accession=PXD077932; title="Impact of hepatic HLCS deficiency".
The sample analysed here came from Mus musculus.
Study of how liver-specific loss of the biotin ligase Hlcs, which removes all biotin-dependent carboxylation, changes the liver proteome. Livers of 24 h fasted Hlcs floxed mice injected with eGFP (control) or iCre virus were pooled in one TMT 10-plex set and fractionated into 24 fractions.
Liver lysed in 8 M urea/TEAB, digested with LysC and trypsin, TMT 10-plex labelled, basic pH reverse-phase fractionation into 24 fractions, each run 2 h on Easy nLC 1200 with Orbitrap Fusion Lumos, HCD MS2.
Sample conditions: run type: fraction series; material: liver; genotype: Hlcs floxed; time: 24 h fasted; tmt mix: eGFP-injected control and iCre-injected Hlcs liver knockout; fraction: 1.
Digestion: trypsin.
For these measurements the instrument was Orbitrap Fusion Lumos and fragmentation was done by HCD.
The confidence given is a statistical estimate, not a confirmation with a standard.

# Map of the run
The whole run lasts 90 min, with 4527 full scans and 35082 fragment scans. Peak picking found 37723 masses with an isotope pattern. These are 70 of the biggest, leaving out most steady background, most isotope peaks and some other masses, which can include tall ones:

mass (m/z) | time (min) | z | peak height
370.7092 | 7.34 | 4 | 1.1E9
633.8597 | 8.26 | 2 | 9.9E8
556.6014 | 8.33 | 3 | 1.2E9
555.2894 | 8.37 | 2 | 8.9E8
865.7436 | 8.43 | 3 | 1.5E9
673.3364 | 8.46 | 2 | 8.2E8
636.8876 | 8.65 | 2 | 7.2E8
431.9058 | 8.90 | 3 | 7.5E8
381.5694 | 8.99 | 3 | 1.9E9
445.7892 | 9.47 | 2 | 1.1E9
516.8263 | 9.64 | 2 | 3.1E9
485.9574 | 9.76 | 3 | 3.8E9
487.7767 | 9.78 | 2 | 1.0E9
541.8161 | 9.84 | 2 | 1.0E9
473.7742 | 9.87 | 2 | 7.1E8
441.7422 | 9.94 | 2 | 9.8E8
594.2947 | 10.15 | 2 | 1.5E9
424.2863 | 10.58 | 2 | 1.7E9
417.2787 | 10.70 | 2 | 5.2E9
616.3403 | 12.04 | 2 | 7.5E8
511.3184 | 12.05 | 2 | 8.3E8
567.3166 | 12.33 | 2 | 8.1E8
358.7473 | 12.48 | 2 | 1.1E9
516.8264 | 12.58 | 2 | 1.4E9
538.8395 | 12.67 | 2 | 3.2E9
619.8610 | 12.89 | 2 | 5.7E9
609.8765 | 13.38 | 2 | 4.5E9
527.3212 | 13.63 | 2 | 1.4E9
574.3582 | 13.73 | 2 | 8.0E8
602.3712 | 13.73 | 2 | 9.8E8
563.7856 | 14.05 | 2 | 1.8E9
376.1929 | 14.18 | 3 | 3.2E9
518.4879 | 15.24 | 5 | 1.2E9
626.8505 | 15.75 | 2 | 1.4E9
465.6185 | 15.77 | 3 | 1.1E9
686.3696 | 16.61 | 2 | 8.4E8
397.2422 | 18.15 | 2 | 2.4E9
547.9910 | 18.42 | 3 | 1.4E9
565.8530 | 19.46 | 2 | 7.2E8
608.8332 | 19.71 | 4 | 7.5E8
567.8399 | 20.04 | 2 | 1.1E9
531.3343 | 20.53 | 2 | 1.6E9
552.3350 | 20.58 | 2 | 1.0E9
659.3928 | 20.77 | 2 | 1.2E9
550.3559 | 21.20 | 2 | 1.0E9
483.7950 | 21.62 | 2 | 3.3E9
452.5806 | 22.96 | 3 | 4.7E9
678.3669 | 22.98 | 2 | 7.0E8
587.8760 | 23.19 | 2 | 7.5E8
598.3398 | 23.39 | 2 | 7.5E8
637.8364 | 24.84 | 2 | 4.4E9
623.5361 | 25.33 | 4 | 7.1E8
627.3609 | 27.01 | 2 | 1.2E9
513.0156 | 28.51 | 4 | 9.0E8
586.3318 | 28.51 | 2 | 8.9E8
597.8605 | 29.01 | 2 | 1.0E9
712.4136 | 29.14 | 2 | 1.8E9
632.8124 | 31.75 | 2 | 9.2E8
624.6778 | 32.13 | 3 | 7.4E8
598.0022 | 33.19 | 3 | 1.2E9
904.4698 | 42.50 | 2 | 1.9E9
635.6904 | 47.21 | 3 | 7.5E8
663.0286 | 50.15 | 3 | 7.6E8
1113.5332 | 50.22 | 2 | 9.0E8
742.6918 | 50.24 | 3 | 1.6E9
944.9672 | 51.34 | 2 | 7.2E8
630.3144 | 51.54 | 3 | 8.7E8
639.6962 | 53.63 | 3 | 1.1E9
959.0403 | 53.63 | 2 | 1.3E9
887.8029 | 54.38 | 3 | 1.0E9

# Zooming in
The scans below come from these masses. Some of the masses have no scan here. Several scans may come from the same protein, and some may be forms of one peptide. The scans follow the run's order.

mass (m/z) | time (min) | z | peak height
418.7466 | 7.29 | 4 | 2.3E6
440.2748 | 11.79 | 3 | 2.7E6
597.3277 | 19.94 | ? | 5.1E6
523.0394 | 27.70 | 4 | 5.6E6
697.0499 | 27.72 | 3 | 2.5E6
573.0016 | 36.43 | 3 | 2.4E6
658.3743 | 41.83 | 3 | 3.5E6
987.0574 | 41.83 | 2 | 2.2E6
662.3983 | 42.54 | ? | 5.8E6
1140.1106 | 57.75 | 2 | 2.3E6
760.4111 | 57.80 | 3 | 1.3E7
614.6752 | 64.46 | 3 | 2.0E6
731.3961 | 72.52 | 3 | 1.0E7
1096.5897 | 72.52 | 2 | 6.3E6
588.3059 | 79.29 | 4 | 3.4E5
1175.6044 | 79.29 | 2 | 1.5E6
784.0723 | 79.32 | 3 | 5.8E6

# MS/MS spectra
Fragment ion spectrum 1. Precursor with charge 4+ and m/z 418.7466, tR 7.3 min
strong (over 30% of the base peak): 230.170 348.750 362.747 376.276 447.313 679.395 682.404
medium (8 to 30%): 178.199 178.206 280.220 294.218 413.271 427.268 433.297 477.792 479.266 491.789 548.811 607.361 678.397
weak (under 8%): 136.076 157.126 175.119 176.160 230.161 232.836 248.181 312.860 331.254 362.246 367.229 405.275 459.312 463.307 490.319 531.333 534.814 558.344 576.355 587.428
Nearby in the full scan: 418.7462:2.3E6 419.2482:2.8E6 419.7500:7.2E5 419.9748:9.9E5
Peptide call: [TMT6plex]-K[TMT6plex]HEENEAK[TMT6plex] (confident, 99%)
Fragment matches: intact tag = 230.170 | b1++ = 294.218 | b2++ = 362.747 | y1 = 376.276 | b3++ = 427.268 | y2 = 447.313 | b4++ = 491.789 | b5++ = 548.811 | y3-H2O = 558.344 | y3 = 576.355 | b1 = 587.428

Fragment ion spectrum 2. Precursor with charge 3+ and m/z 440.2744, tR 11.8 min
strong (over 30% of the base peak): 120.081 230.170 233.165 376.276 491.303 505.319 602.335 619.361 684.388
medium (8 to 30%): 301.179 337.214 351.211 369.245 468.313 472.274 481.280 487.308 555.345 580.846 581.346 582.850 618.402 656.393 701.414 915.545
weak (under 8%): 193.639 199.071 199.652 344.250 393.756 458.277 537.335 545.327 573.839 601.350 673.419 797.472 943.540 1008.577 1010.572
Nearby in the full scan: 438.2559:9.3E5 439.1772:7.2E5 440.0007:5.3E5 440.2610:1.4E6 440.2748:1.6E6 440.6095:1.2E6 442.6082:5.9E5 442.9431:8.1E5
Peptide call: [TMT6plex]-RVSELEK[TMT6plex] (confident, 99%)
Fragment matches: b1++ = 193.639 | intact tag = 230.170 | b4++ = 351.211 | y1 = 376.276 | b2-NH3 = 468.313 | b6++ = 472.274 | y2-H2O = 487.308 | y2 = 505.319 | b3-NH3 = 555.345 | y3 = 618.402 | a4 = 673.419 | b4-NH3 = 684.388 | b4 = 701.414 | b5-NH3 = 797.472 | a6 = 915.545 | b6 = 943.540

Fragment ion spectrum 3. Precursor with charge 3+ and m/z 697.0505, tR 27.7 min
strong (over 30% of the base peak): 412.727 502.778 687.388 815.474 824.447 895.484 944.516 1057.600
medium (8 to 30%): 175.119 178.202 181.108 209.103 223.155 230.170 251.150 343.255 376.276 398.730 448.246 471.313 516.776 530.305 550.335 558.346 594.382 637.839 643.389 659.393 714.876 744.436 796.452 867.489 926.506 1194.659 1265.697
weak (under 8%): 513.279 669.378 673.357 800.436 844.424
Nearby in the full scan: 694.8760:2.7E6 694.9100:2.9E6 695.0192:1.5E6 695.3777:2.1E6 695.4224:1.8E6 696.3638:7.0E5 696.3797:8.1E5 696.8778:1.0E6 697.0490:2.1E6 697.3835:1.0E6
Peptide call: [TMT6plex]-LQSEHAHLEATINQLR (confident, 99%)
Fragment matches: y1 = 175.119 | HA-CO internal = 181.108 | HA internal = 209.103 | HL-CO internal = 223.155 | intact tag = 230.170 | HL internal = 251.150 | b1 = 343.255 | b5++ = 412.727 | b6++ = 448.246 | b2 = 471.313 | y4-NH3 = 513.279 | b7++ = 516.776 | y4 = 530.305 | b3 = 558.346 | b9++ = 637.839 | y5 = 643.389 | a4 = 659.393 | b4-H2O = 669.378 | b10++ = 673.357 | b4 = 687.388 | b11-H2O++ = 714.876 | y6 = 744.436 | a5 = 796.452 | y7 = 815.474 | b5 = 824.447 | a6 = 867.489 | b6 = 895.484 | y8-H2O = 926.506 | y8 = 944.516 | y9 = 1057.600 | y10 = 1194.659 | y11 = 1265.697

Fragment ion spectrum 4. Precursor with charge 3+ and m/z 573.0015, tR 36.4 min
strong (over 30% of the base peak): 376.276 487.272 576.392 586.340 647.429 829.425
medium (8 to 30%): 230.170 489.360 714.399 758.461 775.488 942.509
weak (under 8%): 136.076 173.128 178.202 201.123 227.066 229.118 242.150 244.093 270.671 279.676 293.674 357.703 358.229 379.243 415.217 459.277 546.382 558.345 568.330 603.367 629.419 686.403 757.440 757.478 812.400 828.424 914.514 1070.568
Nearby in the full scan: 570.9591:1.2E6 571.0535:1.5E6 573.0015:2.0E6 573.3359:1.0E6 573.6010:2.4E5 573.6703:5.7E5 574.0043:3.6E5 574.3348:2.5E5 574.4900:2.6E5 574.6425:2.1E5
Peptide call: [TMT6plex]-QEVQDLQASLK[TMT6plex] (confident, 99%)
Fragment matches: SL-CO internal = 173.128 | SL internal = 201.123 | EV internal = 229.118 | intact tag = 230.170 | LQ internal = 242.150 | QD internal = 244.093 | b1 = 358.229 | y1 = 376.276 | y5-H2O++ = 379.243 | a2 = 459.277 | b2 = 487.272 | y2 = 489.360 | a3 = 558.345 | b3-H2O = 568.330 | y3 = 576.392 | b3 = 586.340 | y4-H2O = 629.419 | y4 = 647.429 | a4 = 686.403 | b4 = 714.399 | y5-H2O = 757.478 | y5-NH3 = 758.461 | y5 = 775.488 | b5-NH3 = 812.400 | b5 = 829.425 | a6 = 914.514 | b6 = 942.509 | b7 = 1070.568

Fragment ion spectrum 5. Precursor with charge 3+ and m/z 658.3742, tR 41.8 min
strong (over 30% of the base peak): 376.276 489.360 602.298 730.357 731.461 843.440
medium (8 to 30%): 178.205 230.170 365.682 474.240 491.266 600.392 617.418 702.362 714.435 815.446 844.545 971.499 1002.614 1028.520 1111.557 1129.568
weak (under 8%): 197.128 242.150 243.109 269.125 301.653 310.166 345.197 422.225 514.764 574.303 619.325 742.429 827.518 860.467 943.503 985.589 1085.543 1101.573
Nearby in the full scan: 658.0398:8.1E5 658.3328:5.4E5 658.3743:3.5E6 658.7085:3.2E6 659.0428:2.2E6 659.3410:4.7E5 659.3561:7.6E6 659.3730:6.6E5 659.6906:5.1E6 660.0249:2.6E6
Peptide call: [TMT6plex]-DEQQLQGTINQLK[TMT6plex] (confident, 99%)
Fragment matches: intact tag = 230.170 | QL internal = 242.150 | NQ internal = 243.109 | b1 = 345.197 | y1 = 376.276 | b2 = 474.240 | y2 = 489.360 | a3 = 574.303 | y3-NH3 = 600.392 | b3 = 602.298 | y3 = 617.418 | a4 = 702.362 | y4-NH3 = 714.435 | b4 = 730.357 | y4 = 731.461 | a5 = 815.446 | y5-NH3 = 827.518 | b5 = 843.440 | y5 = 844.545 | a6 = 943.503 | b6 = 971.499 | y7-NH3 = 985.589 | y7 = 1002.614 | b7 = 1028.520 | a8 = 1101.573 | b8-H2O = 1111.557 | b8 = 1129.568

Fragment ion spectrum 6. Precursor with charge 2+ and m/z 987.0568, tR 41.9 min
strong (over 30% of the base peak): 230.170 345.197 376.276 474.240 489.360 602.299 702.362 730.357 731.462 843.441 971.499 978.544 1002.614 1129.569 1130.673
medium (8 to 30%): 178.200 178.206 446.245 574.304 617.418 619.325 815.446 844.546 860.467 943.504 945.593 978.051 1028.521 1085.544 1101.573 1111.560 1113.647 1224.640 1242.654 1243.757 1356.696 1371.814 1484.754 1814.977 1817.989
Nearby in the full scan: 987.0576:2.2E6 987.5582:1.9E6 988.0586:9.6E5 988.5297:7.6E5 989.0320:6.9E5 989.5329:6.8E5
The same neutral mass as scan 5, in a different charge state and at about the same time. The peaks in common include that scan's b7, b8, y1, y2, y3, y4, y5 and y7.
Peptide call: [TMT6plex]-DEQQLQGTINQLK[TMT6plex] (confident, 99%)
Fragment matches: intact tag = 230.170 | b1 = 345.197 | y1 = 376.276 | a2 = 446.245 | b2 = 474.240 | y2 = 489.360 | a3 = 574.304 | b3 = 602.299 | y3 = 617.418 | a4 = 702.362 | b4 = 730.357 | y4 = 731.462 | a5 = 815.446 | b5 = 843.441 | y5 = 844.546 | a6 = 943.504 | y6 = 945.593 | b6 = 971.499 | parent-H2O++ = 978.051 | parent-NH3++ = 978.544 | y7 = 1002.614 | b7 = 1028.521 | a8 = 1101.573 | b8-H2O = 1111.560 | y8-NH3 = 1113.647 | b8 = 1129.569 | y8 = 1130.673 | b9-H2O = 1224.640 | b9 = 1242.654 | y9 = 1243.757 | b10 = 1356.696 | y10 = 1371.814 | b11 = 1484.754

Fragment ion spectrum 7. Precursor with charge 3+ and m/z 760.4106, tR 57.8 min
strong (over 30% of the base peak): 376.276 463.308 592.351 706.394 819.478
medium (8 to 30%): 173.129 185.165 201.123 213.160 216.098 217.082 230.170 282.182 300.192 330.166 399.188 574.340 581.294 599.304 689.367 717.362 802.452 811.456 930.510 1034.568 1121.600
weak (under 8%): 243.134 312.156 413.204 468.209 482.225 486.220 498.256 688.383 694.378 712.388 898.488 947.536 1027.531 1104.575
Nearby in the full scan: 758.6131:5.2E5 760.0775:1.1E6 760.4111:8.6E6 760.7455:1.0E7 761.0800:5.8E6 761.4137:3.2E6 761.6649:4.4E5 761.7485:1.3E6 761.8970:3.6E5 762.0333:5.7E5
Peptide call: VLSLETSVSELSSQLNESK[TMT6plex] (confident, 99%)
Fragment matches: LS-CO internal = 173.129 | a2 = 185.165 | LS internal = 201.123 | b2 = 213.160 | SQ internal = 216.098 | SE internal = 217.082 | intact tag = 230.170 | LE internal = 243.134 | b3-H2O = 282.182 | b3 = 300.192 | SLE-H2O internal = 312.156 | SLE internal = 330.166 | y1 = 376.276 | y2 = 463.308 | y3-H2O = 574.340 | y3 = 592.351 | y4-H2O = 688.383 | y4-NH3 = 689.367 | y4 = 706.394 | b7-H2O = 712.388 | y5-NH3 = 802.452 | b8-H2O = 811.456 | y5 = 819.478 | b9-H2O = 898.488 | y6-NH3 = 930.510 | y6 = 947.536 | b10-H2O = 1027.531 | y7 = 1034.568 | y8-NH3 = 1104.575 | y8 = 1121.600

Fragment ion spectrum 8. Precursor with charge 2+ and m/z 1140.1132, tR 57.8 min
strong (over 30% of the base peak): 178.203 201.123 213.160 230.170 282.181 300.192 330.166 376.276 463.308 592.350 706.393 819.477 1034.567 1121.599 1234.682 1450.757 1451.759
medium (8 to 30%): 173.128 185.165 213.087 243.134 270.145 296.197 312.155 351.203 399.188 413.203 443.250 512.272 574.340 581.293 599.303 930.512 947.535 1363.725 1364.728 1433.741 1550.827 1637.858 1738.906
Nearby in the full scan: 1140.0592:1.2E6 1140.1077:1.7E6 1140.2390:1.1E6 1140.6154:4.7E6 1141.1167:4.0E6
The same neutral mass as scan 7, in a different charge state and at about the same time. Shared peaks include that scan's y1, y2, y3, y4, y5, y6, y7 and y8.
Peptide call: VLSLETSVSELSSQLNESK[TMT6plex] (confident, 99%)
Fragment matches: LS-CO internal = 173.128 | a2 = 185.165 | LS internal = 201.123 | b2 = 213.160 | intact tag = 230.170 | LE internal = 243.134 | b3-H2O = 282.181 | b3 = 300.192 | SLE-H2O internal = 312.155 | SLE internal = 330.166 | y1 = 376.276 | LSLE internal = 443.250 | y2 = 463.308 | y3-H2O = 574.340 | y3 = 592.350 | y4 = 706.393 | y5 = 819.477 | y6-NH3 = 930.512 | y6 = 947.535 | y7 = 1034.567 | y8 = 1121.599 | y9 = 1234.682 | y10 = 1363.725 | y10 M+1 = 1364.728 | y11-NH3 = 1433.741 | y11 = 1450.757 | y11 M+1 = 1451.759

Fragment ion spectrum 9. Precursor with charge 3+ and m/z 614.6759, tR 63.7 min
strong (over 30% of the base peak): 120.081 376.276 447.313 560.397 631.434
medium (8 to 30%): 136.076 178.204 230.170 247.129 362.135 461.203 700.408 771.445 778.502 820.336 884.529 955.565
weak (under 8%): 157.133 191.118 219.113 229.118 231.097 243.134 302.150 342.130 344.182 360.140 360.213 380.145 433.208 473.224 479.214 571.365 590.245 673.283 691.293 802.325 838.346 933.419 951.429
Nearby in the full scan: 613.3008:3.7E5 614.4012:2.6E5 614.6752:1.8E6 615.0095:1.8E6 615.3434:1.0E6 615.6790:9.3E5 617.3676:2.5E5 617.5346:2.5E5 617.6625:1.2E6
Peptide call: ESYVETELIFALAK[TMT6plex] (confident, 99%)
Fragment matches: immonium F = 120.081 | immonium Y = 136.076 | FA-CO internal = 191.118 | FA internal = 219.113 | VE internal = 229.118 | intact tag = 230.170 | ET internal = 231.097 | EL internal = 243.134 | ETE-H2O internal = 342.130 | TEL internal = 344.182 | ETE internal = 360.140 | b3-H2O = 362.135 | y1 = 376.276 | b3 = 380.145 | y2 = 447.313 | b4-H2O = 461.203 | ETEL internal = 473.224 | b4 = 479.214 | y3 = 560.397 | b5-H2O = 590.245 | y4 = 631.434 | b6-H2O = 691.293 | y5 = 778.502 | b7-H2O = 820.336 | b7 = 838.346 | b8-H2O = 933.419 | b8 = 951.429

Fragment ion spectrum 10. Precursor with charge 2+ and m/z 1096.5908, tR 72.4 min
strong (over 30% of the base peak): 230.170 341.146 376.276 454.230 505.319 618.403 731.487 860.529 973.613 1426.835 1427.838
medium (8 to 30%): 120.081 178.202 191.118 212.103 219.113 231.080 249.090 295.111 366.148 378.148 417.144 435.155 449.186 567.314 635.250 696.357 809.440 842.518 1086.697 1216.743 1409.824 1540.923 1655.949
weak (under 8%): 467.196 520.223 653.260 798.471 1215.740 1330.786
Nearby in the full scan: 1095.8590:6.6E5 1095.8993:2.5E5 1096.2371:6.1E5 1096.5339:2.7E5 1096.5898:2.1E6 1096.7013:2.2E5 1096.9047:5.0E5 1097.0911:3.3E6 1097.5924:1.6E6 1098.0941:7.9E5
Peptide call: AFM[Oxidation]TADLPNELIELLEK[TMT6plex] (confident, 99%)
Fragment matches: immonium F = 120.081 | a2 = 191.118 | PN internal = 212.103 | b2 = 219.113 | intact tag = 230.170 | M[Oxidation]T-H2O internal = 231.080 | M[Oxidation]T internal = 249.090 | FM[Oxidation] internal = 295.111 | PNE internal = 341.146 | b3 = 366.148 | y1 = 376.276 | M[Oxidation]TAD internal = 435.155 | b4-H2O = 449.186 | LPNE internal = 454.230 | b4 = 467.196 | y2 = 505.319 | b5-H2O = 520.223 | PNELI internal = 567.314 | y3 = 618.403 | b6-H2O = 635.250 | b6 = 653.260 | PNELIE internal = 696.357 | y4 = 731.487 | y5-H2O = 842.518 | y5 = 860.529 | y6 = 973.613 | y7 = 1086.697 | y8 = 1215.740 | y8 M+1 = 1216.743 | y10 = 1426.835 | y10 M+1 = 1427.838

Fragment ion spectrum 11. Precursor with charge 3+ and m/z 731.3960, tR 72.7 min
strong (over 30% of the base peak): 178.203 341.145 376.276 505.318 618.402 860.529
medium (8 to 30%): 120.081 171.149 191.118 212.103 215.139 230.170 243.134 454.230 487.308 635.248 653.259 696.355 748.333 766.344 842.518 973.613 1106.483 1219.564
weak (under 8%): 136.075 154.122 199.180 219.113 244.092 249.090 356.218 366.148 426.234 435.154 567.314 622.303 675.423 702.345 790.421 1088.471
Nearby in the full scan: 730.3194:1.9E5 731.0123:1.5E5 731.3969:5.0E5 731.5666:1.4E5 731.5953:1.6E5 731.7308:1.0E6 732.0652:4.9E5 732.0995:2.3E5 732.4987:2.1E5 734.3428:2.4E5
Same neutral mass as scan 10, at another charge and at about the same time. The peaks in common include that scan's b2, b3, b6, y1, y2, y3, y5 and y6.
Peptide call: AFM[Oxidation]TADLPNELIELLEK[TMT6plex] (confident, 99%)
Fragment matches: immonium F = 120.081 | a2 = 191.118 | PN internal = 212.103 | EL-CO internal = 215.139 | b2 = 219.113 | intact tag = 230.170 | EL internal = 243.134 | NE internal = 244.092 | M[Oxidation]T internal = 249.090 | PNE internal = 341.145 | ELI internal = 356.218 | b3 = 366.148 | y1 = 376.276 | M[Oxidation]TAD internal = 435.154 | LPNE internal = 454.230 | y6++ = 487.308 | y2 = 505.318 | PNELI internal = 567.314 | y3 = 618.402 | b6-H2O = 635.248 | b6 = 653.259 | PNELIE internal = 696.355 | b7-CH4SO = 702.345 | b7-H2O = 748.333 | b7 = 766.344 | y5-H2O = 842.518 | y5 = 860.529 | y6 = 973.613 | b10-H2O = 1088.471 | b10 = 1106.483 | b11 = 1219.564

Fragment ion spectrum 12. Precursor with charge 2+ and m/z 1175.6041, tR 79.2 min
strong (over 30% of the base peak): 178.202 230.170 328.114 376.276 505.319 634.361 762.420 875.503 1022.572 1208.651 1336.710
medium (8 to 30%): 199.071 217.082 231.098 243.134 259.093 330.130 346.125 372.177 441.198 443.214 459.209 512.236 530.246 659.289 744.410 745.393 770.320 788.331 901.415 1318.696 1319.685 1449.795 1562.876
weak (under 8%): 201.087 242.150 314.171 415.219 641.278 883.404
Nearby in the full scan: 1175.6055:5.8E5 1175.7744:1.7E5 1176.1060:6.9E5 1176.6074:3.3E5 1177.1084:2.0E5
Peptide call: DTELAEELLQWFLQEEK[TMT6plex] (confident, 99%)
Fragment matches: b2-H2O = 199.071 | AE internal = 201.087 | b2 = 217.082 | intact tag = 230.170 | TE internal = 231.098 | LQ internal = 242.150 | EL internal = 243.134 | EE internal = 259.093 | ELA internal = 314.171 | b3-H2O = 328.114 | AEE internal = 330.130 | b3 = 346.125 | EEL internal = 372.177 | y1 = 376.276 | TELA internal = 415.219 | b4-H2O = 441.198 | ELAE internal = 443.214 | b4 = 459.209 | y2 = 505.319 | b5-H2O = 512.236 | b5 = 530.246 | y3 = 634.361 | b6-H2O = 641.278 | b6 = 659.289 | y4-H2O = 744.410 | y4-NH3 = 745.393 | y4 = 762.420 | b7-H2O = 770.320 | b7 = 788.331 | y5 = 875.503 | b8-H2O = 883.404 | b8 = 901.415 | y6 = 1022.572 | y7 = 1208.651 | y8-H2O = 1318.696 | y8-NH3 = 1319.685 | y8 = 1336.710 | y9 = 1449.795 | y10 = 1562.876

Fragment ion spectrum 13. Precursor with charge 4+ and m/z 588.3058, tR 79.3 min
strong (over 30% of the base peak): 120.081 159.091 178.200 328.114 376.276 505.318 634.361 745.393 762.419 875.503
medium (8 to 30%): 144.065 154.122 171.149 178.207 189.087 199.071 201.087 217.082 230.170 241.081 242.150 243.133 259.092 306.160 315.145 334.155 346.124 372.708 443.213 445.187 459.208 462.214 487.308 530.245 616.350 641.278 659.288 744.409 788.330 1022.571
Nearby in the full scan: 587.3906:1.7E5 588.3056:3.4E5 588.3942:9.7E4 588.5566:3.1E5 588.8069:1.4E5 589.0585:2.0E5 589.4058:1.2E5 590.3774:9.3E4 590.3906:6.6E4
Same neutral mass as scan 12, at another charge and at about the same time. Recurring here: scan 12's b6, b7, y1, y2, y3, y4, y5 and y6.
Peptide call: DTELAEELLQWFLQEEK[TMT6plex] (confident, 99%)
Fragment matches: immonium F = 120.081 | immonium W = 159.091 | a2 = 189.087 | b2-H2O = 199.071 | AE internal = 201.087 | b2 = 217.082 | intact tag = 230.170 | EE-H2O internal = 241.081 | LQ internal = 242.150 | EL internal = 243.133 | EE internal = 259.092 | WF-CO internal = 306.160 | QW internal = 315.145 | b3-H2O = 328.114 | WF internal = 334.155 | b3 = 346.124 | y4-H2O++ = 372.708 | y1 = 376.276 | ELAE internal = 443.213 | b4 = 459.208 | QWF internal = 462.214 | y2-H2O = 487.308 | y2 = 505.318 | b5 = 530.245 | y3-H2O = 616.350 | y3 = 634.361 | b6-H2O = 641.278 | b6 = 659.288 | y4-H2O = 744.409 | y4-NH3 = 745.393 | y4 = 762.419 | b7 = 788.330 | y5 = 875.503 | y6 = 1022.571

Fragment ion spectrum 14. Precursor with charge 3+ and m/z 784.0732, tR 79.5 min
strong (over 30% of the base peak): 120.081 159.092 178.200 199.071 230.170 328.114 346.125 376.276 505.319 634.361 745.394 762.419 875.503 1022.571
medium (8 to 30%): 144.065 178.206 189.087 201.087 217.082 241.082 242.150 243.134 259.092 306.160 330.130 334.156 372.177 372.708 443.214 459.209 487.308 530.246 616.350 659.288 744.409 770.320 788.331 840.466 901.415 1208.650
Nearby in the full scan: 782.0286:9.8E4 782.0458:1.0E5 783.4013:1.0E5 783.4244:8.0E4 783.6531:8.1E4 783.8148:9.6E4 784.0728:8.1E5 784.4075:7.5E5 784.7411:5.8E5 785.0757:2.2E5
Same neutral mass as scan 13, in a different charge state and at about the same time. Shared peaks include scan 13's b6, b7, y1, y2, y3, y4, y5 and y6.
Peptide call: DTELAEELLQWFLQEEK[TMT6plex] (confident, 99%)
Fragment matches: immonium F = 120.081 | immonium W = 159.092 | a2 = 189.087 | b2-H2O = 199.071 | AE internal = 201.087 | b2 = 217.082 | intact tag = 230.170 | EE-H2O internal = 241.082 | LQ internal = 242.150 | EL internal = 243.134 | EE internal = 259.092 | WF-CO internal = 306.160 | b3-H2O = 328.114 | AEE internal = 330.130 | WF internal = 334.156 | b3 = 346.125 | EEL internal = 372.177 | y4-H2O++ = 372.708 | y1 = 376.276 | ELAE internal = 443.214 | b4 = 459.209 | y2-H2O = 487.308 | y2 = 505.319 | b5 = 530.246 | y3-H2O = 616.350 | y3 = 634.361 | b6 = 659.288 | y4-H2O = 744.409 | y4-NH3 = 745.394 | y4 = 762.419 | b7-H2O = 770.320 | b7 = 788.331 | y5 = 875.503 | b8 = 901.415 | y6 = 1022.571 | y7 = 1208.650

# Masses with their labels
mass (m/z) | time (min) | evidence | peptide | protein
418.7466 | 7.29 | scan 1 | [TMT6plex]-K[TMT6plex]HEENEAK[TMT6plex] | Eea1
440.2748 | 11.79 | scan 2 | [TMT6plex]-RVSELEK[TMT6plex] | Eea1 (or a close relative)
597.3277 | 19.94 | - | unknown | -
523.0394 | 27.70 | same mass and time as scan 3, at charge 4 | [TMT6plex]-LQSEHAHLEATINQLR | Eea1
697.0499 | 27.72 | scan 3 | [TMT6plex]-LQSEHAHLEATINQLR | Eea1
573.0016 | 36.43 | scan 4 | [TMT6plex]-QEVQDLQASLK[TMT6plex] | Eea1
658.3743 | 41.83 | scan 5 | [TMT6plex]-DEQQLQGTINQLK[TMT6plex] | Eea1
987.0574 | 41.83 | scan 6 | [TMT6plex]-DEQQLQGTINQLK[TMT6plex] | Eea1
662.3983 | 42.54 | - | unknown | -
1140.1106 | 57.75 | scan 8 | VLSLETSVSELSSQLNESK[TMT6plex] | Eea1
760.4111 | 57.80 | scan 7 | VLSLETSVSELSSQLNESK[TMT6plex] | Eea1
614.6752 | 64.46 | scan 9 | ESYVETELIFALAK[TMT6plex] | Cltc
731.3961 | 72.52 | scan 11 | AFM[Oxidation]TADLPNELIELLEK[TMT6plex] | Cltc
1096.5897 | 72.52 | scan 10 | AFM[Oxidation]TADLPNELIELLEK[TMT6plex] | Cltc
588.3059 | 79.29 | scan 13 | DTELAEELLQWFLQEEK[TMT6plex] | Cltc
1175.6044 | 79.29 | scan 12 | DTELAEELLQWFLQEEK[TMT6plex] | Cltc
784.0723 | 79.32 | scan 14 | DTELAEELLQWFLQEEK[TMT6plex] | Cltc

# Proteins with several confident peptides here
- Scans 1, 2, 3, 4, 5, 6, 7 and 8: 6 peptides of Early endosome antigen 1 (Eea1, Q8BL66). These scans cover residues 90-100, 258-273, 616-634, 953-965, 1231-1238 and 1263-1269 of its 1411 residues. 1 of the peptides could also come from a close relative.
- Scans 9, 10, 11, 12, 13 and 14: 3 peptides of Clathrin heavy chain 1 (Cltc, Q68FD5). These scans cover residues 994-1010, 1166-1179 and 1546-1562 of its 1675 residues.